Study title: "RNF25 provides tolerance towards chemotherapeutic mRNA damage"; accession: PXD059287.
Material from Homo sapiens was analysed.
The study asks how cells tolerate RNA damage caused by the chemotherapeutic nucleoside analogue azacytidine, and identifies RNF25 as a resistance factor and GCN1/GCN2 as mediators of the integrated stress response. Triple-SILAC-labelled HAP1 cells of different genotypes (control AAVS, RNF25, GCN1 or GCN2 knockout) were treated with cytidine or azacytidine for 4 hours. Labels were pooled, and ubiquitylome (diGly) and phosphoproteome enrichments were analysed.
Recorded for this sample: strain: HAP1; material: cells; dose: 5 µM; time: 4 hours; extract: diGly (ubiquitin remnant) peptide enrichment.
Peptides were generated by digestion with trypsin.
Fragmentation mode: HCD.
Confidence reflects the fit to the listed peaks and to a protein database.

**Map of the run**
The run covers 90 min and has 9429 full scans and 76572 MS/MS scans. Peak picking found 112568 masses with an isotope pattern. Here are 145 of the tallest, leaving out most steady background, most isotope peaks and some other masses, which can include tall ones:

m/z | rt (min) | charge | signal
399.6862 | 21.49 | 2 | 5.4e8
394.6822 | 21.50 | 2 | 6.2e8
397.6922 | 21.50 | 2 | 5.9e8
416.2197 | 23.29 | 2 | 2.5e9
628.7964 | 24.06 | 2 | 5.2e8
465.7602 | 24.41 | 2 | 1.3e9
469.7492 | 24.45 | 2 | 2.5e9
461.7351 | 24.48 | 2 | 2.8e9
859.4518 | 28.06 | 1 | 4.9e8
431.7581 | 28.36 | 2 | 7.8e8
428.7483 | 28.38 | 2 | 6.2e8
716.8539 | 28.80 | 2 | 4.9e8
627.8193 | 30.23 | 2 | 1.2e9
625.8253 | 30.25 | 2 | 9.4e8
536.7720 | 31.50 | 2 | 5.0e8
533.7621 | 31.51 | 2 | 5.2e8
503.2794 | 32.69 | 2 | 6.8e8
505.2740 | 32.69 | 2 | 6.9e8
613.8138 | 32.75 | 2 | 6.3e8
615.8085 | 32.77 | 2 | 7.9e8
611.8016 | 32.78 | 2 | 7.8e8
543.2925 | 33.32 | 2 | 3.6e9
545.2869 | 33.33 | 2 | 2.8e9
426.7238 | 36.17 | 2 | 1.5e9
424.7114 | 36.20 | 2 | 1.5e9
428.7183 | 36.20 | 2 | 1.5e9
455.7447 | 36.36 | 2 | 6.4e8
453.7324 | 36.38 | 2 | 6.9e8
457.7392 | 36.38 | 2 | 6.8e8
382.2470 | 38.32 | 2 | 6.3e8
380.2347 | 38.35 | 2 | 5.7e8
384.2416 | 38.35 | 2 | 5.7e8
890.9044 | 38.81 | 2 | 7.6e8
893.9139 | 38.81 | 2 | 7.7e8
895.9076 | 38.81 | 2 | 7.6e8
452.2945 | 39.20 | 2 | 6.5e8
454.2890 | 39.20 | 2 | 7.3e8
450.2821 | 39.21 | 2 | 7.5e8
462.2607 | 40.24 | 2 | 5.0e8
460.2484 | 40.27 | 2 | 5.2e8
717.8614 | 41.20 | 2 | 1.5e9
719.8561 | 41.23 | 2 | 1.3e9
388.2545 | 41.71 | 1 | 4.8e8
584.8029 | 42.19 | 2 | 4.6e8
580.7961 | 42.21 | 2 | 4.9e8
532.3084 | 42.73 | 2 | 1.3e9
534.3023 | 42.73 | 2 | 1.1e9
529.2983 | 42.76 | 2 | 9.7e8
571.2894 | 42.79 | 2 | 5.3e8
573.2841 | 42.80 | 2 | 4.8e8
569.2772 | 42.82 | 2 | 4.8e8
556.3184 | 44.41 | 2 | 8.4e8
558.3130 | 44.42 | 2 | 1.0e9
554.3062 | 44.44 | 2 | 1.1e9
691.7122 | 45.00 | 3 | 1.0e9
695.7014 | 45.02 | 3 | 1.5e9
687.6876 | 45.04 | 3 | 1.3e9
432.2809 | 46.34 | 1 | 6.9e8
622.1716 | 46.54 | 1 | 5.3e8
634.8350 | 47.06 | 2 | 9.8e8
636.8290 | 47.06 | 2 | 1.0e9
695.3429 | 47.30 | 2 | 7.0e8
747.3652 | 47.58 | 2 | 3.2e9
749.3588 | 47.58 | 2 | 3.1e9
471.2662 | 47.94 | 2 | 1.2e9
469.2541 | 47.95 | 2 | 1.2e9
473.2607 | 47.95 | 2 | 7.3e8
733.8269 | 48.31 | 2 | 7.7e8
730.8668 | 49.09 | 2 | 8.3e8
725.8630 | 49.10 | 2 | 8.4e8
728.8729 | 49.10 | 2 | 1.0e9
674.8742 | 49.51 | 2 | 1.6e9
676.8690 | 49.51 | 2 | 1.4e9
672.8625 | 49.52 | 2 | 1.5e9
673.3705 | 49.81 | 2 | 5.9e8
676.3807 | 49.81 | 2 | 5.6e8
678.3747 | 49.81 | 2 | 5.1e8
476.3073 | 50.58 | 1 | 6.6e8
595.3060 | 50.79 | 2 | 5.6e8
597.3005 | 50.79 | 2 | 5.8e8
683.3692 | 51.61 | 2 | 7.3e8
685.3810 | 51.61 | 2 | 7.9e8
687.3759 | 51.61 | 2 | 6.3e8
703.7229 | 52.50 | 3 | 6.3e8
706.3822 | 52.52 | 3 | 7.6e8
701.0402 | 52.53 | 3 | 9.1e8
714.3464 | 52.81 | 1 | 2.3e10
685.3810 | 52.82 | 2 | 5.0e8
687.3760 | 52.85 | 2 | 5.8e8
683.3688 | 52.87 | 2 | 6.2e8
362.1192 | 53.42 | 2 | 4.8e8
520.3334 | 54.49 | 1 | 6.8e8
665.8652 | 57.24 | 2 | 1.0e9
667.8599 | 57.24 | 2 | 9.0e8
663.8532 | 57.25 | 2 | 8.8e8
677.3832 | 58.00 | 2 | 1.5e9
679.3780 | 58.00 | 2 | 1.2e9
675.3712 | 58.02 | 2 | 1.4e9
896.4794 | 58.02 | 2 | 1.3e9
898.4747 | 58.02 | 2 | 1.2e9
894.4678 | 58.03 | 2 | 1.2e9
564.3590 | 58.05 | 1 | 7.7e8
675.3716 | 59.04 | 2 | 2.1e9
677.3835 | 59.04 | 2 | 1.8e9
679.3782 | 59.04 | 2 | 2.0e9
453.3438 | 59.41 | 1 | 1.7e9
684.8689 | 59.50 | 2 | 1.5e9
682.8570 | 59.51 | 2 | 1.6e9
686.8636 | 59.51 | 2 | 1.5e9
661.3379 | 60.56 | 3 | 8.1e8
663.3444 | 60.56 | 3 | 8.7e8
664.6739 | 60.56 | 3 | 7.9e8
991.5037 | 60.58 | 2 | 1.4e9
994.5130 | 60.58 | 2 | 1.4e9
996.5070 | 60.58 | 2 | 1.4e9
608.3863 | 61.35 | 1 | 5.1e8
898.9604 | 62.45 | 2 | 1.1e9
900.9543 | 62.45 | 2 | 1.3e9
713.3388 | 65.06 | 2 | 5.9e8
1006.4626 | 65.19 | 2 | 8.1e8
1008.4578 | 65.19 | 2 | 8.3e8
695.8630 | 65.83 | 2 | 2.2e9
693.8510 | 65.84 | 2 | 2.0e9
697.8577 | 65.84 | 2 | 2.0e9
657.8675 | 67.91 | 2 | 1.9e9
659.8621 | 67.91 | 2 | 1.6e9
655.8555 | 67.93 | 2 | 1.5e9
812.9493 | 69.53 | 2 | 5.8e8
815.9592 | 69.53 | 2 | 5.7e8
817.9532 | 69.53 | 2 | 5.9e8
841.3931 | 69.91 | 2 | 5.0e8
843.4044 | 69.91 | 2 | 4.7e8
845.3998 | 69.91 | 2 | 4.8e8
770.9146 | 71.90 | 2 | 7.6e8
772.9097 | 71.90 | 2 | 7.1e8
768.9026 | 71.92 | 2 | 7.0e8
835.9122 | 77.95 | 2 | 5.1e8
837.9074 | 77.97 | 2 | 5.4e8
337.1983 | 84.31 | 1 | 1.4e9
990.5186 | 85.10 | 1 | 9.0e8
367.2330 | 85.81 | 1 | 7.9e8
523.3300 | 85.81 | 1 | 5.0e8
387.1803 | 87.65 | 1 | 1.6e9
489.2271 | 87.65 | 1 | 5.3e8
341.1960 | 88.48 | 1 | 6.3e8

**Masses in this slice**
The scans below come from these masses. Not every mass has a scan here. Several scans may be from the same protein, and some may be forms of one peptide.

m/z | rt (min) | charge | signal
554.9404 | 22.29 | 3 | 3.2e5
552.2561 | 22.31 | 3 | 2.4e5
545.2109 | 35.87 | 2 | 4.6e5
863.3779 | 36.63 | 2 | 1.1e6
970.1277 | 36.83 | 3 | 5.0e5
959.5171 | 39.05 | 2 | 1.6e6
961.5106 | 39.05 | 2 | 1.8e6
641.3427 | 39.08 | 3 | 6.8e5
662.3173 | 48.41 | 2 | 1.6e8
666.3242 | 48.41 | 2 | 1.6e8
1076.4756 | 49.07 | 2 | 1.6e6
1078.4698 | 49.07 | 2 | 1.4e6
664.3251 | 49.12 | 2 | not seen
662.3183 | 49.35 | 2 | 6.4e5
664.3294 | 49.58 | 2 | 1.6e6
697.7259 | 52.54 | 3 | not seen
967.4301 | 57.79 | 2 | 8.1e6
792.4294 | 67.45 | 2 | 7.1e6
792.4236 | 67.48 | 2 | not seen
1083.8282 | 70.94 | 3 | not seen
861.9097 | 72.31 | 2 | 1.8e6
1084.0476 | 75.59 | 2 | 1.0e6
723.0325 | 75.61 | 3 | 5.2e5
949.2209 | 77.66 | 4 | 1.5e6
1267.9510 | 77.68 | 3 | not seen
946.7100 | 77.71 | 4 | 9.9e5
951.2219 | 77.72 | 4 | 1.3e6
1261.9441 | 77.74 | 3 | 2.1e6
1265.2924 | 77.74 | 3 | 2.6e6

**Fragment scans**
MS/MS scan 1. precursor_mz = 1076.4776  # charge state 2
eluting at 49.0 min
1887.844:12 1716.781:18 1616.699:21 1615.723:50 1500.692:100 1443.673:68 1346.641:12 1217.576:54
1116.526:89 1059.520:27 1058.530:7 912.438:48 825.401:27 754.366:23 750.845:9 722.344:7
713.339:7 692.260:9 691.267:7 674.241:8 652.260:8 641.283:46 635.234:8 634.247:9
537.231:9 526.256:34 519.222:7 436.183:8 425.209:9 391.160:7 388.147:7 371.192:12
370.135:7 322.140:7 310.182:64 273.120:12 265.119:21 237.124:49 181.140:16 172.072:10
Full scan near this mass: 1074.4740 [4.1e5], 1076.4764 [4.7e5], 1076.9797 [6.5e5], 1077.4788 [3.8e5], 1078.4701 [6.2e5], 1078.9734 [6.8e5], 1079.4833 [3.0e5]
Interpreted peaks:
- internal GN, 172.072
- y1, 181.140
- a2, 237.124
- b2, 265.119
- internal GNT, 273.120
- y2, 310.182
- b3, 322.140
- internal GNTD, 388.147
- y3, 425.209
- b4, 436.183
- b5-H2O, 519.222
- y4, 526.256
- b5, 537.231
- b6-H2O, 634.247
- b6-NH3, 635.234
- y5, 641.283
- b6, 652.260
- b7-H2O, 691.267
- b7-NH3, 692.260
- y13-H2O 2+, 713.339
- y13 2+, 722.344
- y14 2+, 750.845
- y6, 754.366
- y7, 825.401
- y8, 912.438
- y10, 1116.526
- y11, 1217.576
- y13, 1443.673
- y14, 1500.692
- y15, 1615.723
- y16, 1716.781
- y18, 1887.844
Peptide candidates:
1. TYGNTDGPETGFSAIDTDER(+6), probability 99%
From: Cyclin-dependent kinase 12 (CDK12, Q9NYV4)

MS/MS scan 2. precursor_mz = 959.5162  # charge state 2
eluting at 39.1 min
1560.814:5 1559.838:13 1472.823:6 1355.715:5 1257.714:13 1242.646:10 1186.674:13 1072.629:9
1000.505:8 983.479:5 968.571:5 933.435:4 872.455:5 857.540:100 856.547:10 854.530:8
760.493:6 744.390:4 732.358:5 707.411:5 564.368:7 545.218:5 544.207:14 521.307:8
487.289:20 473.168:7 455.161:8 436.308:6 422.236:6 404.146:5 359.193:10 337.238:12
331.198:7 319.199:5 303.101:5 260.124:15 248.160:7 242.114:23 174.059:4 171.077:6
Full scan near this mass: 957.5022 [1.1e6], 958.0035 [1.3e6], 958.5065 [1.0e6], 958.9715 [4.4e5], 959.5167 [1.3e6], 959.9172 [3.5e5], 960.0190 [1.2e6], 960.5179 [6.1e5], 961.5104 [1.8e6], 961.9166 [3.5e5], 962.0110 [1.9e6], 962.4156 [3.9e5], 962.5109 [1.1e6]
Interpreted peaks:
- b2-H2O, 171.077
- b3-H2O, 242.114
- b3, 260.124
- a4, 331.198
- y3, 337.238
- b4, 359.193
- y4, 436.308
- internal PPVQV, 521.307
- y5, 564.368
- b8, 732.358
- y7, 760.493
- y8, 857.540
- b10, 933.435
- y9-NH3, 968.571
- y10, 1072.629
- y11, 1186.674
- y12, 1257.714
- y15, 1559.838
Peptide candidates:
1. TSAVSSQANSQPPVQVSVK(+4), probability 99%
From: Cyclin-dependent kinase 12 (CDK12, Q9NYV4)

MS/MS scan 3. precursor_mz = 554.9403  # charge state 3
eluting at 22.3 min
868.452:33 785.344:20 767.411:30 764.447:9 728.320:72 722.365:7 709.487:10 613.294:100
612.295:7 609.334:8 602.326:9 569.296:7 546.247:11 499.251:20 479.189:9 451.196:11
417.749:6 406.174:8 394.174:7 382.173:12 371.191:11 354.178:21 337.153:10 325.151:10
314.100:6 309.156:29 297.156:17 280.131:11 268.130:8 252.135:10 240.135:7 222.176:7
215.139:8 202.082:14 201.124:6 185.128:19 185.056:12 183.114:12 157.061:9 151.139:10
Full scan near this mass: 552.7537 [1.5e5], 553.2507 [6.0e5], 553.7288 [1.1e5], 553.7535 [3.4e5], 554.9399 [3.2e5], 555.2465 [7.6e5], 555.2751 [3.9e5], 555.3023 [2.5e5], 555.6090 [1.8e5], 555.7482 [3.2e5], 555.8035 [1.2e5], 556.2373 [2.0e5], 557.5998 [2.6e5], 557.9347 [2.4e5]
Interpreted peaks:
- y1, 151.139
- b2-NH3, 185.056
- b2, 202.082
- y2, 222.176
- b3-NH3, 314.100
- y11 2+, 602.326
- y7, 709.487
- y13-H2O 2+, 722.365
Peptide candidates:
1. SNEETDDYGK(+4)AQVAK(+4), probability 70%
From: Cyclin-dependent kinase 12 (CDK12, Q9NYV4), if the peptide is right

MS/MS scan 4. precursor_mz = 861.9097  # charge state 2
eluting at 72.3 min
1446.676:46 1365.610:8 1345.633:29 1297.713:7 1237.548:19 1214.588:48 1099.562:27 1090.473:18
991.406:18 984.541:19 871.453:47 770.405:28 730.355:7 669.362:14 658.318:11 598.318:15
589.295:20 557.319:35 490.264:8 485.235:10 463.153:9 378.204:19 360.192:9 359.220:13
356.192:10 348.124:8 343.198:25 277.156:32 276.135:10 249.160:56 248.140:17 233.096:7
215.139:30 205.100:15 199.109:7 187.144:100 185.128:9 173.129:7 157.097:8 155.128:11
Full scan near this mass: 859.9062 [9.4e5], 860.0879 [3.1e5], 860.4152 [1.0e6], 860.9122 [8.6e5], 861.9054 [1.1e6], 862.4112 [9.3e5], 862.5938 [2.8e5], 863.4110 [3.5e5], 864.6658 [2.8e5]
Interpreted peaks:
- y1, 185.128
- internal LT-CO, 187.144
- internal TM-CO, 205.100
- internal LT, 215.139
- internal TM, 233.096
- a2, 249.160
- b2, 277.156
- internal TMD, 348.124
- y3, 356.192
- b3-H2O, 360.192
- b3, 378.204
- internal TMDD, 463.153
- y4, 485.235
- y5, 598.318
- y6, 669.362
- y7, 770.405
- y8, 871.453
- y9, 984.541
- y10, 1099.562
- y11, 1214.588
- y12, 1345.633
- y13, 1446.676
Peptide candidates:
1. YLTMDDLTTALEGNR(+10), probability 90%
From: Branched-chain-amino-acid aminotransferase, cytosolic (BCAT1, P54687)

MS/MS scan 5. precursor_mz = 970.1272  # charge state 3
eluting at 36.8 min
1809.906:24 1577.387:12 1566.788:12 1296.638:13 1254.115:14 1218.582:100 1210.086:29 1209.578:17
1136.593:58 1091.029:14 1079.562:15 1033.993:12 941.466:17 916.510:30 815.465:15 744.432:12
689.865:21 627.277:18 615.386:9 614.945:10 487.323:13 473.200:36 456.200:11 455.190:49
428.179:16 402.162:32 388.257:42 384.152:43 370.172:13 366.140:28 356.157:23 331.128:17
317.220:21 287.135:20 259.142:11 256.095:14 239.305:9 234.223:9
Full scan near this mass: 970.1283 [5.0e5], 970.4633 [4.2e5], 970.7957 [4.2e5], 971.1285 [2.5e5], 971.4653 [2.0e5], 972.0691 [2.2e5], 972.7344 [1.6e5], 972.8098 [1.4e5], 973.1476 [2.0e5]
Interpreted peaks:
- a4, 259.142
- b4, 287.135
- y3, 317.220
- internal GGTD, 331.128
- internal PSAN, 370.172
- b5-H2O, 384.152
- y4, 388.257
- b5, 402.162
- b6-H2O, 455.190
- b6, 473.200
- y5, 487.323
- y6, 615.386
- y12 2+, 689.865
- y7, 744.432
- y8, 815.465
- y9, 916.510
- y20 2+, 1033.993
- y10, 1079.562
- y21 2+, 1091.029
- y11, 1136.593
- y24-H2O 2+, 1209.578
- y24-NH3 2+, 1210.086
- y24 2+, 1218.582
- y25 2+, 1254.115
- y14, 1566.788
- y17, 1809.906
Peptide candidates:
1. AGGTDAPSANGEAGGESTK(gg)GYTAEQVAAVK, probability 99%
From: DnaJ homolog subfamily B member 12 (DNAJB12, Q9NXW2)

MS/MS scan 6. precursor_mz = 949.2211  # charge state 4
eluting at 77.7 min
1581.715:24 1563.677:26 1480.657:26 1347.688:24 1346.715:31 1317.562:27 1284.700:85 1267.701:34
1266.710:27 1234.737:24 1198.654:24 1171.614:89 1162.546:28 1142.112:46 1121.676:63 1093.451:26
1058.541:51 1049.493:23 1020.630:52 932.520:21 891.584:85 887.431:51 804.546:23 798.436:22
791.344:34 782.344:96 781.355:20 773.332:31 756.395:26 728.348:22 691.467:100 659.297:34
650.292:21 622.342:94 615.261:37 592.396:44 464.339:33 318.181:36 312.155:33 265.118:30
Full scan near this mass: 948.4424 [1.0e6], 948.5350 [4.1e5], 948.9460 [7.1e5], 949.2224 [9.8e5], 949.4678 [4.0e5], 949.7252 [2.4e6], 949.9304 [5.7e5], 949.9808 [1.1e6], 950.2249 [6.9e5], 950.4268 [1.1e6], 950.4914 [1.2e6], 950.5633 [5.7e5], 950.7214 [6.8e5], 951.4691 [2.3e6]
Interpreted peaks:
- b2, 265.118
- y4, 464.339
- y5, 592.396
- y6, 691.467
- y7, 804.546
- y8, 891.584
- y9, 1020.630
- b11, 1093.451
- y10, 1121.676
- y21 2+, 1142.112
- y22 2+, 1198.654
Peptide candidates:
1. TYGNTDGPETGFSAIDTDER(+6)NSGPALTESLVQTLVK(+4), probability 90%
From: Cyclin-dependent kinase 12 (CDK12, Q9NYV4)

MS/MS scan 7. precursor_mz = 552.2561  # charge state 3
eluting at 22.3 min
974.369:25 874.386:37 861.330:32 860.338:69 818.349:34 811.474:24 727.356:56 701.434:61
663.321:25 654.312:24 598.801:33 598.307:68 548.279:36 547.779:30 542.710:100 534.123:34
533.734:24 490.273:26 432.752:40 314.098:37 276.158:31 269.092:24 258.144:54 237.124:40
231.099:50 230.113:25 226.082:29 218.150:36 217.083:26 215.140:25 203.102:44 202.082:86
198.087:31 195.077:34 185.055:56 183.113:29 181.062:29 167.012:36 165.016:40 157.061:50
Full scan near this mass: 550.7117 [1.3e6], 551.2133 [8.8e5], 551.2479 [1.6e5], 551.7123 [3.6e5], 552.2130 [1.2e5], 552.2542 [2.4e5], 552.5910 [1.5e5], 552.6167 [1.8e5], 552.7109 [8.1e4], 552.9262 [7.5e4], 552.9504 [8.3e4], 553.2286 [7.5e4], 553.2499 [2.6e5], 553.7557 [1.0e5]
Interpreted peaks:
- b2-NH3, 185.055
- b2, 202.082
- y2, 218.150
- b3-NH3, 314.098
- y8 2+, 432.752
- y9 2+, 490.273
- y10 2+, 547.779
- y10 2+ isotope, 548.279
- y11 2+, 598.307
- y12-NH3 2+, 654.312
- y7, 701.434
- y13 2+, 727.356
Peptide candidates:
1. SNEETDDYGKAQVAK, probability 99%
From: Cyclin-dependent kinase 12 (CDK12, Q9NYV4)

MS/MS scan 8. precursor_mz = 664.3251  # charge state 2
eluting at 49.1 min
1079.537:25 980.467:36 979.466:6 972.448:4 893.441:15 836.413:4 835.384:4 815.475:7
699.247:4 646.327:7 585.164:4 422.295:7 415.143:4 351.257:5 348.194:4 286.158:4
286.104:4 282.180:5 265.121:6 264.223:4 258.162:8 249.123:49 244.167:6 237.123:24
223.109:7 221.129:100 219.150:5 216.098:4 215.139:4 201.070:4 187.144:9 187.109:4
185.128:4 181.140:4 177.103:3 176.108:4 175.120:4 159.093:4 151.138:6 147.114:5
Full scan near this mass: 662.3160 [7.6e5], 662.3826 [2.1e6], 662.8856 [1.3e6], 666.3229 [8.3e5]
Interpreted peaks:
- y1, 151.138
- internal VS, 187.109
- internal SGA, 216.098
- a2, 221.129
- b2, 249.123
- y2, 264.223
- b3, 348.194
- y3, 351.257
- y4, 422.295
- y7, 836.413
- y8, 893.441
- y9, 980.467
- y10, 1079.537
Peptide candidates:
1. TFVSGAC[+125.0477]DASIK[+4.0251], probability 85%
From: Guanine nucleotide-binding protein G(I)/G(S)/G(T) subunit beta-2 (GNB2, P62879)

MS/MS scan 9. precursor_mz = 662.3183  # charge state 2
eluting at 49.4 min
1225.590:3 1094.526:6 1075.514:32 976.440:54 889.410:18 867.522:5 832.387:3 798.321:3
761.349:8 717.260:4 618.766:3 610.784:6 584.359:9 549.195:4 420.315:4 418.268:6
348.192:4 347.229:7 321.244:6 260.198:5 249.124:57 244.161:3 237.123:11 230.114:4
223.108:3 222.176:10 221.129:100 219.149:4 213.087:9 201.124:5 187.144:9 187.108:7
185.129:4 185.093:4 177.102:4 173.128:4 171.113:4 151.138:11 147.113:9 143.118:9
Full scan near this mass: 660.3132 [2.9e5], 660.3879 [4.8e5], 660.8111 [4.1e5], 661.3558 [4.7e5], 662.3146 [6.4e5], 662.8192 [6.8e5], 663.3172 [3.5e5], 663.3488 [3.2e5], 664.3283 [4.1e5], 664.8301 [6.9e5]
Compared with scan 8, this peptide measures about 4.01 Da lighter. The peaks in common include scan 8's b2 and b3. Moved by the same mass: that scan's y7 to 832.387, y8 to 889.410, y9 to 976.440, y10 to 1075.514.
Interpreted peaks:
- y1, 147.113
- internal SI-CO, 173.128
- internal VS, 187.108
- internal SI, 201.124
- a2, 221.129
- b2, 249.124
- y2, 260.198
- y3, 347.229
- b3, 348.192
- y4, 418.268
- y6, 761.349
- y7, 832.387
- y8, 889.410
- y9, 976.440
- y10, 1075.514
Peptide candidates:
1. TFVSGAC[+125.0477]DASIK, probability 90%
From: Guanine nucleotide-binding protein G(I)/G(S)/G(T) subunit beta-2 (GNB2, P62879)

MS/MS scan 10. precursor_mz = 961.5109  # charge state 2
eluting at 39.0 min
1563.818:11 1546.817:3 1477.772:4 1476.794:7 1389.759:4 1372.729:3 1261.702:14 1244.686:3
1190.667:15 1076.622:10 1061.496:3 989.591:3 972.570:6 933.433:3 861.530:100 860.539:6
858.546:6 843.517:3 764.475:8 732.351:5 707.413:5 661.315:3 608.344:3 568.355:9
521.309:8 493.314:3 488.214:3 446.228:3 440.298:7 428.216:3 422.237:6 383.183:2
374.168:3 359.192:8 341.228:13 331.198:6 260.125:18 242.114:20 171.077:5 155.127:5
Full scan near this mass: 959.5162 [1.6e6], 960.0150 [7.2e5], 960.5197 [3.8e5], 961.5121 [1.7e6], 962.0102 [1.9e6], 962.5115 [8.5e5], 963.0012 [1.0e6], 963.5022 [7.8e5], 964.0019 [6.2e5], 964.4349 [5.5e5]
Compared with scan 2, the neutral mass is about 3.99 Da heavier. The peaks in common include scan 2's b3, b4, b8 and b10. Moved by the same mass: scan 2's y3 to 341.228, y4 to 440.298, y5 to 568.355, y7 to 764.475, y8 to 861.530.
Interpreted peaks:
- y1, 155.127
- b2-H2O, 171.077
- b3-H2O, 242.114
- b3, 260.125
- a4, 331.198
- y3, 341.228
- b4, 359.192
- internal SSQA, 374.168
- b5-H2O, 428.216
- y4, 440.298
- b5, 446.228
- internal PPVQV, 521.309
- y5, 568.355
- internal PPVQVS, 608.344
- b7, 661.315
- b8, 732.351
- y7, 764.475
- y8-H2O, 843.517
- y8, 861.530
- b10, 933.433
- y9-NH3, 972.570
- y9, 989.591
- b11, 1061.496
- y10, 1076.622
- y11, 1190.667
- y12-NH3, 1244.686
- y12, 1261.702
- y13-NH3, 1372.729
- y13, 1389.759
- y14, 1476.794
- y15-NH3, 1546.817
- y15, 1563.818
Peptide candidates:
1. TSAVSSQANSQPPVQVSVK(+8), probability 99%
From: Cyclin-dependent kinase 12 (CDK12, Q9NYV4)

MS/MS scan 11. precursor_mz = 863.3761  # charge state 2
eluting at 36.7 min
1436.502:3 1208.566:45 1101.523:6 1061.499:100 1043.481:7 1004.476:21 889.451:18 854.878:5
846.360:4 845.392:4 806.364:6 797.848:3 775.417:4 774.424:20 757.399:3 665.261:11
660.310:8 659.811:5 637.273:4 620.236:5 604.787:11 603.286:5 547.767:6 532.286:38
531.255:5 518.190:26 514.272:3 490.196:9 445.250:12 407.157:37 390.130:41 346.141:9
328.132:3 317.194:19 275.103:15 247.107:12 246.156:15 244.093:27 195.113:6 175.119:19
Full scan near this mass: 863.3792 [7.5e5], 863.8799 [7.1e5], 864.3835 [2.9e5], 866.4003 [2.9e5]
Interpreted peaks:
- y1, 175.119
- internal DQ, 244.093
- y2, 246.156
- a2, 247.107
- b2, 275.103
- y3, 317.194
- b3, 390.130
- internal YDQ, 407.157
- y4, 445.250
- a4, 490.196
- y5-H2O, 514.272
- b4, 518.190
- y9 2+, 531.255
- y5, 532.286
- y10 2+, 604.787
- y11-H2O 2+, 659.811
- y11-NH3 2+, 660.310
- b5, 665.261
- y6-NH3, 757.399
- y6, 774.424
- y7, 889.451
- y8, 1004.476
- y9-H2O, 1043.481
- y9, 1061.499
- y10, 1208.566
Peptide candidates:
1. (pyro)-QYDQFGDDK(gg)SQAAR, probability 99%
From: DnaJ homolog subfamily B member 12 (DNAJB12, Q9NXW2)

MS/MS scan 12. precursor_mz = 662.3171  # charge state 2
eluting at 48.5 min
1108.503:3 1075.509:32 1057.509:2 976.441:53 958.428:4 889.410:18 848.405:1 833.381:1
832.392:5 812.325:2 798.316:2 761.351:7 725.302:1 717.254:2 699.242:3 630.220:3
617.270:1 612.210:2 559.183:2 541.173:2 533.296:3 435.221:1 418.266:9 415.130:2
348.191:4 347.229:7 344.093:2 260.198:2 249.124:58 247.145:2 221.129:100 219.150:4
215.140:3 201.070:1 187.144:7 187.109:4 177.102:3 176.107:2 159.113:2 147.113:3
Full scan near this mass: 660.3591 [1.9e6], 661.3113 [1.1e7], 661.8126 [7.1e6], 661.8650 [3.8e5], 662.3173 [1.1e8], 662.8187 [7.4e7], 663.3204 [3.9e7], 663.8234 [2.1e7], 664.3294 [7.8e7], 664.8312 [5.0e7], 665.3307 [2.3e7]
The same precursor as scan 9. The peaks in common include scan 9's y2, y3, y4, y6, y7, y8, y9 and y10.
Interpreted peaks:
- y1, 147.113
- internal VS-CO, 159.113
- internal VS, 187.109
- internal FV-CO, 219.150
- a2, 221.129
- internal FV, 247.145
- b2, 249.124
- y2, 260.198
- internal C[+125.0477]D, 344.093
- y3, 347.229
- b3, 348.191
- internal AC[+125.0477]D, 415.130
- y4, 418.266
- b4, 435.221
- y5, 533.296
- y6, 761.351
- y7, 832.392
- y8, 889.410
- y9-H2O, 958.428
- y9, 976.441
- y10-H2O, 1057.509
- y10, 1075.509
Peptide candidates:
1. TFVSGAC[+125.0477]DASIK, probability 90%
From: Guanine nucleotide-binding protein G(I)/G(S)/G(T) subunit beta-2 (GNB2, P62879)

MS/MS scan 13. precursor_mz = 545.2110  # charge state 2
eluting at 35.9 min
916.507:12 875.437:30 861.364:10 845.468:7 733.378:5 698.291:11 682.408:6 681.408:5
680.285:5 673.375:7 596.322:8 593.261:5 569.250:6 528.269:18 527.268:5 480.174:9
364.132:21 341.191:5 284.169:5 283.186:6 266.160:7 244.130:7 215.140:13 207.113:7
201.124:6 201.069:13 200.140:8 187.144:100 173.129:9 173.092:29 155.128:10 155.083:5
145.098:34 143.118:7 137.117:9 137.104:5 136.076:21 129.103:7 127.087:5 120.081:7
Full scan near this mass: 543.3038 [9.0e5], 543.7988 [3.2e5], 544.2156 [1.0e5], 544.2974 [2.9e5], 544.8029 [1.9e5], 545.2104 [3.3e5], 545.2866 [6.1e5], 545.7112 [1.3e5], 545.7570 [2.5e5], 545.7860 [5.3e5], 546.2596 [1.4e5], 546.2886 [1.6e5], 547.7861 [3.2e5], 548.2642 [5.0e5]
Interpreted peaks:
- Y immonium, 136.076
- y1-H2O, 137.117
- y1, 155.128
- a1, 201.069
- y2-H2O, 266.160
- y2, 284.169
- y3, 341.191
- a2, 364.132
- y4, 569.250
- y5-H2O, 680.285
- y5, 698.291
- y6, 861.364
Peptide candidates:
1. C[+125.0477]YEC[+125.0477]GEK[+8.0142], probability 90%
From: Serine/arginine-rich splicing factor 7 (SRSF7, Q16629)

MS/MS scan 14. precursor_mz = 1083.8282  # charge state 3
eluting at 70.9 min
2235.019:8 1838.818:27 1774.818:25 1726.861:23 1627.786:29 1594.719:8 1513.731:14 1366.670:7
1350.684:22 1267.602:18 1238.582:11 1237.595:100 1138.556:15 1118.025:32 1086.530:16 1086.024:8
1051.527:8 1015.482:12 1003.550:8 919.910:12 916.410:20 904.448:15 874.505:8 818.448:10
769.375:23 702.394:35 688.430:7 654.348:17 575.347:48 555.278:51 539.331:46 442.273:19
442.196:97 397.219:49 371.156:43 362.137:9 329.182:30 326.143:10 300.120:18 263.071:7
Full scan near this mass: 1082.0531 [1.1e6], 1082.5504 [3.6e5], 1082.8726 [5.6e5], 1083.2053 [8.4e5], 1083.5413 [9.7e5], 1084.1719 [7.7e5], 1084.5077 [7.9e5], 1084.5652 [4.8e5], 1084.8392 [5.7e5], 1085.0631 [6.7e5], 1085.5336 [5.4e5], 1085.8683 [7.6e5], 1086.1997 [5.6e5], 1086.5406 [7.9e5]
Interpreted peaks: -
Peptide candidates: unassigned

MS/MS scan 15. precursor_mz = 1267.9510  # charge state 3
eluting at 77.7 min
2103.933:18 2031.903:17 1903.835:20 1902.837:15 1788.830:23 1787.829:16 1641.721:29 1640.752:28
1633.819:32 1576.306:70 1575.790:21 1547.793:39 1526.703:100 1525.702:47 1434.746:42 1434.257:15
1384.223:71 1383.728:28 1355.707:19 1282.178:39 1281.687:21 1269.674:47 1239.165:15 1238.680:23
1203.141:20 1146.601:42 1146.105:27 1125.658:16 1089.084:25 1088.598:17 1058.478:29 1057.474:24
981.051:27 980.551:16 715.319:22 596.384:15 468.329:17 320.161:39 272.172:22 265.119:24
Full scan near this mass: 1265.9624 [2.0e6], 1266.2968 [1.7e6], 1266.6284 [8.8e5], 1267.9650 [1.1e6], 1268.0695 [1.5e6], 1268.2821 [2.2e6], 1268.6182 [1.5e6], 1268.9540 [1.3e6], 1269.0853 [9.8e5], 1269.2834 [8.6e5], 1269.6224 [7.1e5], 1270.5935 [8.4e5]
Interpreted peaks:
- b2, 265.119
- y4, 468.329
- y5, 596.384
- y18 2+, 980.551
- y18 2+ isotope, 981.051
- y20 2+, 1088.598
- y10, 1125.658
- y21 2+, 1146.105
- y21 2+ isotope, 1146.601
- y24 2+, 1281.687
- y24 2+ isotope, 1282.178
- y26 2+, 1383.728
- y26 2+ isotope, 1384.223
- y27 2+, 1434.257
- y30 2+, 1575.790
Peptide candidates:
1. TYGNTDGPETGFSAIDTDER(+10)NSGPALTESLVQTLVK(+8), probability 90%
From: Cyclin-dependent kinase 12 (CDK12, Q9NYV4)

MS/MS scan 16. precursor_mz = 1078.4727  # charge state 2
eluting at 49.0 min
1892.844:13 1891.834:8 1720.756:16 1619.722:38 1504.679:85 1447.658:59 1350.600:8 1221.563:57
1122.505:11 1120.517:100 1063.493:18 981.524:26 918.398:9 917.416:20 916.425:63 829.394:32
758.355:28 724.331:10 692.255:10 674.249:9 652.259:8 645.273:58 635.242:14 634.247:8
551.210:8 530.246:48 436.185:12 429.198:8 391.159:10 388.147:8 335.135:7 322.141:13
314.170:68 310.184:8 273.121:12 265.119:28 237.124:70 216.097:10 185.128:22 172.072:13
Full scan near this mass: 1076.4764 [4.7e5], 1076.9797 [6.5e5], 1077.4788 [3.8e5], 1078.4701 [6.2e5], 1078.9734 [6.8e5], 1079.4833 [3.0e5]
Against scan 1, the neutral mass is about 3.99 Da heavier. Recurring here: that scan's b2, b3, b4 and b6. Moved by the same mass: scan 1's y1 to 185.128, y2 to 314.170, y3 to 429.198, y4 to 530.246, y5 to 645.273.
Interpreted peaks:
- internal GN, 172.072
- y1, 185.128
- internal NT, 216.097
- a2, 237.124
- b2, 265.119
- internal GNT, 273.121
- y2, 314.170
- b3, 322.141
- internal YGN, 335.135
- internal GNTD, 388.147
- y3, 429.198
- b4, 436.185
- y4, 530.246
- b6-H2O, 634.247
- y5, 645.273
- b6, 652.259
- b7-NH3, 692.255
- y13 2+, 724.331
- y6, 758.355
- y7, 829.394
- y8, 916.425
- y9, 1063.493
- y10, 1120.517
- y11, 1221.563
- y12, 1350.600
- y13, 1447.658
- y14, 1504.679
- y15, 1619.722
- y16, 1720.756
- y18, 1891.834
- y18 isotope, 1892.844
Peptide candidates:
1. TYGNTDGPETGFSAIDTDER(+10), probability 99%
From: Cyclin-dependent kinase 12 (CDK12, Q9NYV4)

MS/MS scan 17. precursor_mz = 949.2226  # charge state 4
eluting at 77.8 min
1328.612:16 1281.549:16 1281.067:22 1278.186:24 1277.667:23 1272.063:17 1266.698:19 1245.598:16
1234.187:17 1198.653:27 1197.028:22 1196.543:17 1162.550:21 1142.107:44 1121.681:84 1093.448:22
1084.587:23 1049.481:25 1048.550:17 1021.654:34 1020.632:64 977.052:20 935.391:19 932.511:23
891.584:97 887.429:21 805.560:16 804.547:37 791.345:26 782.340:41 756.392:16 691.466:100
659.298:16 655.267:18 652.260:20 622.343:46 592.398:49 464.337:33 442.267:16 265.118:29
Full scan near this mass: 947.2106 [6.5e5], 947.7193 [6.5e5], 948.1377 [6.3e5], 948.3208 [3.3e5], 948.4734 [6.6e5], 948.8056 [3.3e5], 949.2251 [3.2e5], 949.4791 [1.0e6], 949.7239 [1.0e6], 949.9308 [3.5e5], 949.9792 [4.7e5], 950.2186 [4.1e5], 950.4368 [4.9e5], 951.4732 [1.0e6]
Same precursor as scan 6 and at about the same time. Shared peaks include that scan's y5, y6, y7, y8, y9, y10, y21 2+ and y22 2+.
Interpreted peaks:
- b2, 265.118
- internal LVQT, 442.267
- y4, 464.337
- y5, 592.398
- b6, 652.260
- y6, 691.466
- y7, 804.547
- y8, 891.584
- b9, 935.391
- y9, 1020.632
- y20 2+, 1084.587
- b11, 1093.448
- y10, 1121.681
- y21 2+, 1142.107
- y22 2+, 1198.653
- y23 2+, 1234.187
- b25-NH3 2+, 1272.063
- y24 2+, 1277.667
- b26-NH3 2+, 1328.612
Peptide candidates:
1. TYGNTDGPETGFSAIDTDER(+6)NSGPALTESLVQTLVK(+4), probability 90%
From: Cyclin-dependent kinase 12 (CDK12, Q9NYV4)

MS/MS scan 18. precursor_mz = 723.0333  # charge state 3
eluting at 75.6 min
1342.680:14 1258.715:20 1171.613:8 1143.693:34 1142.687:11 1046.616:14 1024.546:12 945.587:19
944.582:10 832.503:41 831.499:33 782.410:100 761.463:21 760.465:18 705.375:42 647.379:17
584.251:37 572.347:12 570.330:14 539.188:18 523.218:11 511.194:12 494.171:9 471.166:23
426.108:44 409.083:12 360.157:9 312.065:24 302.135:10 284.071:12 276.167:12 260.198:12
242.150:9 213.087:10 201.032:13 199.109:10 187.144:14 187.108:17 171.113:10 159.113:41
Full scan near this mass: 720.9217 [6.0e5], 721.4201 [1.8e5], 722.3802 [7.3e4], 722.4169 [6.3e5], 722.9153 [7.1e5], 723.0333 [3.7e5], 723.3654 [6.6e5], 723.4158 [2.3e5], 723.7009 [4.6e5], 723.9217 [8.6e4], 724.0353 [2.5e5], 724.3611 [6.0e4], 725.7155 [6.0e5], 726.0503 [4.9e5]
Interpreted peaks:
- y2, 260.198
- internal PDF, 360.157
- b3, 471.166
- internal PDFY, 523.218
- y4, 570.330
- b4, 584.251
- y6, 782.410
- y7, 1024.546
- y8, 1171.613
- y10, 1342.680
Peptide candidates:
1. C[+125.0477]QNILQGNFK[+114.0429]PDFYLK, probability 90%
From: Cytokine-like nuclear factor N-PAC (GLYR1, Q49A26)

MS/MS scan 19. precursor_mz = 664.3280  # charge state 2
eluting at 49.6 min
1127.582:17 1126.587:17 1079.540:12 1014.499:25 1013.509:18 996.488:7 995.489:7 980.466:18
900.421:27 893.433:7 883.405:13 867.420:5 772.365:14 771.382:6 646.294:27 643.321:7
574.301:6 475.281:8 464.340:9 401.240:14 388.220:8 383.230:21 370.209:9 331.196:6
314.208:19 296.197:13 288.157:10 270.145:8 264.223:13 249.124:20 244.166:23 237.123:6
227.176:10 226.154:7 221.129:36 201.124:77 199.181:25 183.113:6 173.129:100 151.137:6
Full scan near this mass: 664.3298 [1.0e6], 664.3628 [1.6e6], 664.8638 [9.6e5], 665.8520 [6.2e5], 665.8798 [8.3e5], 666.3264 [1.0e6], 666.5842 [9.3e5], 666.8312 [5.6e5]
The same precursor as scan 8 and at about the same time. The peaks in common include that scan's b2, y1, y2, y8, y9 and y10.
Interpreted peaks:
- y1, 151.137
- a2, 221.129
- b2, 249.124
- y2, 264.223
- y8, 893.433
- y9, 980.466
- y10, 1079.540
Peptide candidates:
1. TFVSGAC[+125.0477]DASIK[+4.0251], probability 75%
From: Guanine nucleotide-binding protein G(I)/G(S)/G(T) subunit beta-2 (GNB2, P62879), if the peptide is right

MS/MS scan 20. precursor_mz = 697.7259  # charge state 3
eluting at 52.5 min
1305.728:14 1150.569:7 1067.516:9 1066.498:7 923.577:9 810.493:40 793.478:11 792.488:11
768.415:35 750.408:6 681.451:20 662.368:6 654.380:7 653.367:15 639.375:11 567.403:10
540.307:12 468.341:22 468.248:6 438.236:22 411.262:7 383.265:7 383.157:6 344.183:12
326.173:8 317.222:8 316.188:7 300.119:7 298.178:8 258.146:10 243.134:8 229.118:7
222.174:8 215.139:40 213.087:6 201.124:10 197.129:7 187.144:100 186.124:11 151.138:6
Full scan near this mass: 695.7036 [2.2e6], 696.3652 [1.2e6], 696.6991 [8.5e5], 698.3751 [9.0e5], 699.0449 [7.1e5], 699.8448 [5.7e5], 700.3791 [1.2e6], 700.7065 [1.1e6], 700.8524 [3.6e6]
Interpreted peaks: -
Peptide candidates: not identified

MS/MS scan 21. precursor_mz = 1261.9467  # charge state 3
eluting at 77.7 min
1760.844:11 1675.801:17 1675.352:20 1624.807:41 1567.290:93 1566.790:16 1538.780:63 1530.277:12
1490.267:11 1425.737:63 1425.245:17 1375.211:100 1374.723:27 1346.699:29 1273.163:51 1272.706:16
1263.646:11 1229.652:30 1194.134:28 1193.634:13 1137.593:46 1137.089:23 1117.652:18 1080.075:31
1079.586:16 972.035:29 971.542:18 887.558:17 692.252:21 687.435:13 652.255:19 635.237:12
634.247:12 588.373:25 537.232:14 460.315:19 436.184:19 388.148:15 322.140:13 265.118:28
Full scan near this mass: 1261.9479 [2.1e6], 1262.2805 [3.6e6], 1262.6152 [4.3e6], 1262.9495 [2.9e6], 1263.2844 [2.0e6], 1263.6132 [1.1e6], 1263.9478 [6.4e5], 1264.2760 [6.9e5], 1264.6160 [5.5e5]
Compared with scan 6, the neutral mass is about 10.04 Da lighter. The peaks in common include scan 6's b2. Moved by the same mass, divided by the ion's charge: that scan's y21 2+ to 1137.089, y22 2+ to 1193.634.
Interpreted peaks:
- b2, 265.118
- b3, 322.140
- internal GNTD, 388.148
- b4, 436.184
- y4, 460.315
- b5, 537.232
- y5, 588.373
- b6-H2O, 634.247
- b6-NH3, 635.237
- b6, 652.255
- y6, 687.435
- b7-NH3, 692.252
- y8, 887.558
- y18 2+, 971.542
- y20 2+, 1079.586
- y10, 1117.652
- y21 2+, 1137.089
- y21 2+ isotope, 1137.593
- y22 2+, 1193.634
- y22 2+ isotope, 1194.134
- y24-H2O 2+, 1263.646
- y26 2+, 1374.723
- y27 2+, 1425.245
- y30 2+, 1566.790
- b34-H2O 2+, 1760.844
Peptide candidates:
1. TYGNTDGPETGFSAIDTDERNSGPALTESLVQTLVK, probability 90%
From: Cyclin-dependent kinase 12 (CDK12, Q9NYV4)

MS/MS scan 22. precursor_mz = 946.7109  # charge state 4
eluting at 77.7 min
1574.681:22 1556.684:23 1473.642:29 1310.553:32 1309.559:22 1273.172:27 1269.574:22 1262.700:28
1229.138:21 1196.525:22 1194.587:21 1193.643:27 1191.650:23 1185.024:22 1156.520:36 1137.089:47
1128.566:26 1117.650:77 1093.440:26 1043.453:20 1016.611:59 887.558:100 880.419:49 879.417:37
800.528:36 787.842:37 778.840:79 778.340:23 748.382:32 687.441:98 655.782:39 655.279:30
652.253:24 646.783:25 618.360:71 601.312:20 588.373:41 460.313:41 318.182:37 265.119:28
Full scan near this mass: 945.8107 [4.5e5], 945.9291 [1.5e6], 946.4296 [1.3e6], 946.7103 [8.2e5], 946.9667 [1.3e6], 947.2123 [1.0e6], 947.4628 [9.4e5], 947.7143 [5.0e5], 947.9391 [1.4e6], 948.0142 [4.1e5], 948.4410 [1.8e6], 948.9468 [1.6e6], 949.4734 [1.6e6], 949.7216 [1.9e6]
The same neutral mass as scan 21, in a different charge state and at about the same time. Shared peaks include scan 21's b2, b6, y4, y5, y6, y8, y10 and y21 2+.
Interpreted peaks:
- b2, 265.119
- y4, 460.313
- y5, 588.373
- b6, 652.253
- y6, 687.441
- y7, 800.528
- y8, 887.558
- y9, 1016.611
- b11, 1093.440
- y10, 1117.650
- y21-NH3 2+, 1128.566
- y21 2+, 1137.089
- y23 2+, 1229.138
Peptide candidates:
1. TYGNTDGPETGFSAIDTDERNSGPALTESLVQTLVK, probability 90%
From: Cyclin-dependent kinase 12 (CDK12, Q9NYV4)

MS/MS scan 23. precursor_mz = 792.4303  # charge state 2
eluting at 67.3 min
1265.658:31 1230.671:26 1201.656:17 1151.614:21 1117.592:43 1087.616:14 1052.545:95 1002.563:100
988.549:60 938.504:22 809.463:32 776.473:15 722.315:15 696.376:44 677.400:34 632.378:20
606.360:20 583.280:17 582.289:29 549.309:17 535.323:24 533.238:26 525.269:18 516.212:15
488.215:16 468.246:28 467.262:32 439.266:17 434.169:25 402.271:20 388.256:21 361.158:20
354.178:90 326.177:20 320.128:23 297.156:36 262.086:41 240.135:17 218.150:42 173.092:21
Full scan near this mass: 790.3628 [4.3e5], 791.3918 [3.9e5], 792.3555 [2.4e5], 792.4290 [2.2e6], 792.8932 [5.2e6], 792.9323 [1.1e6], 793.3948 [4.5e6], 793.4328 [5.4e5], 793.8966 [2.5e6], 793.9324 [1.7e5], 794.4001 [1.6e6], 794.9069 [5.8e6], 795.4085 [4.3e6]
Interpreted peaks:
- b2, 354.178
- y3, 388.256
- a3, 439.266
- b3, 467.262
- internal PEVAA, 468.246
- b9 2+, 525.269
- y4, 535.323
- b4, 582.289
- y5, 606.360
- y6, 677.400
- y7, 776.473
- y9, 1002.563
- y10, 1117.592
- y11, 1230.671
Peptide candidates:
1. (pyro)-QK(gg)IDPEVAAFLQK, probability 99%
From: Phosphomannomutase 1 (PMM1, Q92871)

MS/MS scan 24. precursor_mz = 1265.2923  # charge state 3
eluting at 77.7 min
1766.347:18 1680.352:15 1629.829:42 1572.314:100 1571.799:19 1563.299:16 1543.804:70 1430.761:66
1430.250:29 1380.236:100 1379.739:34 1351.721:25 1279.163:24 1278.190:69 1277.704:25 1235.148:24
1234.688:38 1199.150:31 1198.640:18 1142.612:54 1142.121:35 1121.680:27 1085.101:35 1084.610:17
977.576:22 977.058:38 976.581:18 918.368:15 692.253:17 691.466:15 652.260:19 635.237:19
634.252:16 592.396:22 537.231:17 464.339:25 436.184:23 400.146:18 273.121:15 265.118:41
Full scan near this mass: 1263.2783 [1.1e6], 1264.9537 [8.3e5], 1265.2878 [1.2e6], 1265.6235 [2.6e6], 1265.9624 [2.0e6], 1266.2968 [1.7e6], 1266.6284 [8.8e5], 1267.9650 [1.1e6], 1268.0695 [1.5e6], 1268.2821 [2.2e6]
The same neutral mass as scan 6, in a different charge state and at about the same time. The peaks in common include that scan's b2, y4, y5, y6, y10, y21 2+ and y22 2+.
Interpreted peaks:
- b2, 265.118
- internal GNT, 273.121
- b4, 436.184
- y4, 464.339
- b5, 537.231
- y5, 592.396
- b6-H2O, 634.252
- b6-NH3, 635.237
- b6, 652.260
- y6, 691.466
- b7-NH3, 692.253
- y20 2+, 1084.610
- y10, 1121.680
- y21 2+, 1142.121
- y22 2+, 1198.640
- y22 2+ isotope, 1199.150
- y24 2+, 1277.704
- y26 2+, 1379.739
- y26 2+ isotope, 1380.236
- y27 2+, 1430.250
- y27 2+ isotope, 1430.761
- y30-NH3 2+, 1563.299
- y30 2+, 1571.799
Peptide candidates:
1. TYGNTDGPETGFSAIDTDER(+6)NSGPALTESLVQTLVK(+4), probability 90%
From: Cyclin-dependent kinase 12 (CDK12, Q9NYV4)

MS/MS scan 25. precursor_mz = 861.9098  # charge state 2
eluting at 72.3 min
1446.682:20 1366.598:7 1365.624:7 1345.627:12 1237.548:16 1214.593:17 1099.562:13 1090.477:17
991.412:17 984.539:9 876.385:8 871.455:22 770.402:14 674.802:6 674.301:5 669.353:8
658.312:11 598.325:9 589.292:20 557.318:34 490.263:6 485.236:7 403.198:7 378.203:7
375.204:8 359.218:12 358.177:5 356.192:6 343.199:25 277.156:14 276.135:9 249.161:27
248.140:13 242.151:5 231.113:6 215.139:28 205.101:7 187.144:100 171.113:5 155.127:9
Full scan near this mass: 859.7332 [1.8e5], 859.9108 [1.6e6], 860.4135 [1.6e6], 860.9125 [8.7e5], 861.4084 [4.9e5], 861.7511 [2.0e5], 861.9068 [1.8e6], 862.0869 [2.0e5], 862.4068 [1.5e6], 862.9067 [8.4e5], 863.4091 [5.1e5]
Same precursor as scan 4 and at about the same time. Shared peaks include scan 4's y6, y7, y8, y9, y10, y11, y12 and y13.
Interpreted peaks:
- a2, 249.161
- b2, 277.156
- y3, 356.192
- b3, 378.203
- y4, 485.236
- y5, 598.325
- y6, 669.353
- y7, 770.402
- y8, 871.455
- y9, 984.539
- y10, 1099.562
- y11, 1214.593
- y12, 1345.627
- y13, 1446.682
Peptide candidates:
1. YLTMDDLTTALEGNR(+10), probability 90%
From: Branched-chain-amino-acid aminotransferase, cytosolic (BCAT1, P54687)

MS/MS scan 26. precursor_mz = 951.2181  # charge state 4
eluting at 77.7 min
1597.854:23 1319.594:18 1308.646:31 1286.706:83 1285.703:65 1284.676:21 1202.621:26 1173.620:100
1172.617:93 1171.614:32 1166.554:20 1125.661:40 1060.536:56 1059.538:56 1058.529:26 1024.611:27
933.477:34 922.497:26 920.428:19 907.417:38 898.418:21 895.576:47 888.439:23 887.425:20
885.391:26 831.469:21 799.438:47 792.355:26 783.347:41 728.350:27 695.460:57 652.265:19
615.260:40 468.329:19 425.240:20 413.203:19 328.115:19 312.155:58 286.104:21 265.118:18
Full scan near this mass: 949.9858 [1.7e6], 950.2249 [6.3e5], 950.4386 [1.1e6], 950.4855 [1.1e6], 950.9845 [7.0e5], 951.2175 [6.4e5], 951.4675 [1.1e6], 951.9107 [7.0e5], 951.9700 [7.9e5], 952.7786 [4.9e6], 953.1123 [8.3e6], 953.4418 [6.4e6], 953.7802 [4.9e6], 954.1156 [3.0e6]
Same neutral mass as scan 15, in a different charge state and at about the same time. The peaks in common include scan 15's b2, y4 and y10.
Interpreted peaks:
- b2, 265.118
- y4, 468.329
- b6, 652.265
- y6, 695.460
- y8, 895.576
- y9, 1024.611
- y10, 1125.661
- y22 2+, 1202.621
Peptide candidates:
1. TYGNTDGPETGFSAIDTDER(+10)NSGPALTESLVQTLVK(+8), probability 60%
From: Cyclin-dependent kinase 12 (CDK12, Q9NYV4), if the peptide is right

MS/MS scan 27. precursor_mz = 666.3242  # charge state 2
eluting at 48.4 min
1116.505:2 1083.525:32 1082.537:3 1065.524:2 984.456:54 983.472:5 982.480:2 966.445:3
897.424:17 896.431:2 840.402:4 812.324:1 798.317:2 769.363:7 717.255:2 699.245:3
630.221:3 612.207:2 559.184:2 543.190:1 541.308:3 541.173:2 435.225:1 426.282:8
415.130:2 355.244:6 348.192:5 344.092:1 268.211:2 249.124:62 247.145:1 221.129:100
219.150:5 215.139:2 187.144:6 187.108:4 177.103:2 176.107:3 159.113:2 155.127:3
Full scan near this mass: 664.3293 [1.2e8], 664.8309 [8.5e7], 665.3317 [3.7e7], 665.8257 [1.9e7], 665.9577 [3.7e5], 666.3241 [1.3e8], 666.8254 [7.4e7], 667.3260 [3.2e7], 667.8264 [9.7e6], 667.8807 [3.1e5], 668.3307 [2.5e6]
Compared with scan 9, the neutral mass is about 8.01 Da heavier. Recurring here: that scan's b2 and b3. Shifted by that mass: that scan's y1 to 155.127, y2 to 268.211, y3 to 355.244, y4 to 426.282, y6 to 769.363.
Interpreted peaks:
- y1, 155.127
- internal VS-CO, 159.113
- internal VS, 187.108
- internal FV-CO, 219.150
- a2, 221.129
- internal FV, 247.145
- b2, 249.124
- y2, 268.211
- internal C[+125.0477]D, 344.092
- b3, 348.192
- y3, 355.244
- internal AC[+125.0477]D, 415.130
- y4, 426.282
- b4, 435.225
- y5, 541.308
- y6, 769.363
- y7, 840.402
- y8, 897.424
- y9-H2O, 966.445
- y9, 984.456
- y10-H2O, 1065.524
- y10, 1083.525
Peptide candidates:
1. TFVSGAC[+125.0477]DASIK[+8.0142], probability 90%
From: Guanine nucleotide-binding protein G(I)/G(S)/G(T) subunit beta-2 (GNB2, P62879)

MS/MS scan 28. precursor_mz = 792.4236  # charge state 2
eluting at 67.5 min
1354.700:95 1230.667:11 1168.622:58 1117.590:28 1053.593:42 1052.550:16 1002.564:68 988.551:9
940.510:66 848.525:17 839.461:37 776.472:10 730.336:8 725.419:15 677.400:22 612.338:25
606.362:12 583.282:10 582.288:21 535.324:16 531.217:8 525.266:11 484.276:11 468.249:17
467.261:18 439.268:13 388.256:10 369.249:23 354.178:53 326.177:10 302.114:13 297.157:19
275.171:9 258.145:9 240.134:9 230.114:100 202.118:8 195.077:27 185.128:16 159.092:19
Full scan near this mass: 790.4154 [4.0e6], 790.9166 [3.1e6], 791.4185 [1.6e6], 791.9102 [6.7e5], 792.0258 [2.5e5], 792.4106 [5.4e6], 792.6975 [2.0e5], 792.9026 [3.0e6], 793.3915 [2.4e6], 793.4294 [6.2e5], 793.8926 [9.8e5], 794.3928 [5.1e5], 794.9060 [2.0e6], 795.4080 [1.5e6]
Same precursor as scan 23 and at about the same time. Shared peaks include that scan's y3, y4, y5, y6, y7, y9, y10 and y11.
Interpreted peaks:
- y2-NH3, 258.145
- y2, 275.171
- b2, 354.178
- y3, 388.256
- a3, 439.268
- b3, 467.261
- internal PEVAA, 468.249
- b9 2+, 525.266
- y4, 535.324
- b4, 582.288
- y5, 606.362
- y6, 677.400
- y7, 776.472
- y9, 1002.564
- y10, 1117.590
- y11, 1230.667
Peptide candidates:
1. (pyro)-QK(gg)IDPEVAAFLQK, probability 99%
From: Phosphomannomutase 1 (PMM1, Q92871)

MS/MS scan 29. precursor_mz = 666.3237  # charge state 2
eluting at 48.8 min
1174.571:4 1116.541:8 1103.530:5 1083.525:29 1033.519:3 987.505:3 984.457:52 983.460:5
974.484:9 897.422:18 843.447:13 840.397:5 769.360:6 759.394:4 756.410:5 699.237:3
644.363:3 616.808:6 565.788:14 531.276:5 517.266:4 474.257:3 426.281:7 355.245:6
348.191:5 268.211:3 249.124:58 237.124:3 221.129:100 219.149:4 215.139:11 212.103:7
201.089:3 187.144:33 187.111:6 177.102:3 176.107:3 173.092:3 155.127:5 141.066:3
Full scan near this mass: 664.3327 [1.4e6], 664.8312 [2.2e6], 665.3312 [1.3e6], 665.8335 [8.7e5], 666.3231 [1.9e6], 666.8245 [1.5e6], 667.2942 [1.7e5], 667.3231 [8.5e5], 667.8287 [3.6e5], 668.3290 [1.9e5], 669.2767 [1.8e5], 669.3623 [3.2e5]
The same precursor as scan 27 and at about the same time. Recurring here: scan 27's y2, y3, y4, y6, y7, y8, y9 and y10.
Interpreted peaks:
- y1, 155.127
- a2, 221.129
- b2, 249.124
- y2, 268.211
- b3, 348.191
- y3, 355.245
- y4, 426.281
- y6, 769.360
- y7, 840.397
- y8, 897.422
- y9, 984.457
- y10, 1083.525
Peptide candidates:
1. TFVSGAC[+125.0477]DASIK[+8.0142], probability 90%
From: Guanine nucleotide-binding protein G(I)/G(S)/G(T) subunit beta-2 (GNB2, P62879)

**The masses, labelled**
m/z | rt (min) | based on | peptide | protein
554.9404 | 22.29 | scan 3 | SNEETDDYGK(+4)AQVAK(+4) (uncertain) | CDK12, if the peptide is right
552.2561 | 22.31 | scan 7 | SNEETDDYGKAQVAK | CDK12
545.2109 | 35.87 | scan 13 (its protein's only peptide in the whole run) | C[+125.0477]YEC[+125.0477]GEK[+8.0142] | SRSF7 (rests on one peptide)
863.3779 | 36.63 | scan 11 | (pyro)-QYDQFGDDK(gg)SQAAR | DNAJB12
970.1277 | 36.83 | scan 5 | AGGTDAPSANGEAGGESTK(gg)GYTAEQVAAVK | DNAJB12
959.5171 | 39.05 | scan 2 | TSAVSSQANSQPPVQVSVK(+4) | CDK12
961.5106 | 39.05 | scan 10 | TSAVSSQANSQPPVQVSVK(+8) | CDK12
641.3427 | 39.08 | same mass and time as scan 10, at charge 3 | TSAVSSQANSQPPVQVSVK(+8) | CDK12
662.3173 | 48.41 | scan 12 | TFVSGAC[+125.0477]DASIK | GNB2
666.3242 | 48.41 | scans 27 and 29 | TFVSGAC[+125.0477]DASIK[+8.0142] | GNB2
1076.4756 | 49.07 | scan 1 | TYGNTDGPETGFSAIDTDER(+6) | CDK12
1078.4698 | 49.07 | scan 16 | TYGNTDGPETGFSAIDTDER(+10) | CDK12
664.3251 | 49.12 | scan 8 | TFVSGAC[+125.0477]DASIK[+4.0251] | GNB2
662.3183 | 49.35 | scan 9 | TFVSGAC[+125.0477]DASIK | GNB2
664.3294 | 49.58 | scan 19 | TFVSGAC[+125.0477]DASIK[+4.0251] (uncertain) | GNB2, if the peptide is right
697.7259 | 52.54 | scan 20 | unlabelled | -
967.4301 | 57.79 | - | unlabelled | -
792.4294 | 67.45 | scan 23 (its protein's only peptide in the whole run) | (pyro)-QK(gg)IDPEVAAFLQK | PMM1 (rests on one peptide)
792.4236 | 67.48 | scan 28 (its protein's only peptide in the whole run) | (pyro)-QK(gg)IDPEVAAFLQK | PMM1 (rests on one peptide)
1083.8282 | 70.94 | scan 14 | unlabelled | -
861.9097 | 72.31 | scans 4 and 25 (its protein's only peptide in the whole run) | YLTMDDLTTALEGNR(+10) | BCAT1 (rests on one peptide)
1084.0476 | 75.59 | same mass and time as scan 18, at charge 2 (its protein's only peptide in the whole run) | C[+125.0477]QNILQGNFK[+114.0429]PDFYLK | GLYR1 (rests on one peptide)
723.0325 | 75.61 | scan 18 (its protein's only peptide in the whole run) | C[+125.0477]QNILQGNFK[+114.0429]PDFYLK | GLYR1 (rests on one peptide)
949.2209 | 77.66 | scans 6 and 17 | TYGNTDGPETGFSAIDTDER(+6)NSGPALTESLVQTLVK(+4) | CDK12
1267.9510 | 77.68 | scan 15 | TYGNTDGPETGFSAIDTDER(+10)NSGPALTESLVQTLVK(+8) | CDK12
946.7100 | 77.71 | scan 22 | TYGNTDGPETGFSAIDTDERNSGPALTESLVQTLVK | CDK12
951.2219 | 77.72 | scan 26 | TYGNTDGPETGFSAIDTDER(+10)NSGPALTESLVQTLVK(+8) (uncertain) | CDK12, if the peptide is right
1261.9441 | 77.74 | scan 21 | TYGNTDGPETGFSAIDTDERNSGPALTESLVQTLVK | CDK12
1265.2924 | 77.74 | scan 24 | TYGNTDGPETGFSAIDTDER(+6)NSGPALTESLVQTLVK(+4) | CDK12

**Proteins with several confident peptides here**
- Scans 1, 2, 6, 7, 10, 15, 16, 17, 21, 22 and 24: 4 peptides of Cyclin-dependent kinase 12 (CDK12, Q9NYV4). These scans cover residues 154-168, 592-610 and 1337-1372 of its 1490 residues. Scans 3 and 26 may belong here too.
- Scans 5 and 11: 2 peptides of DnaJ homolog subfamily B member 12 (DNAJB12, Q9NXW2). These scans cover residues 74-103 and 169-182 of its 375 residues.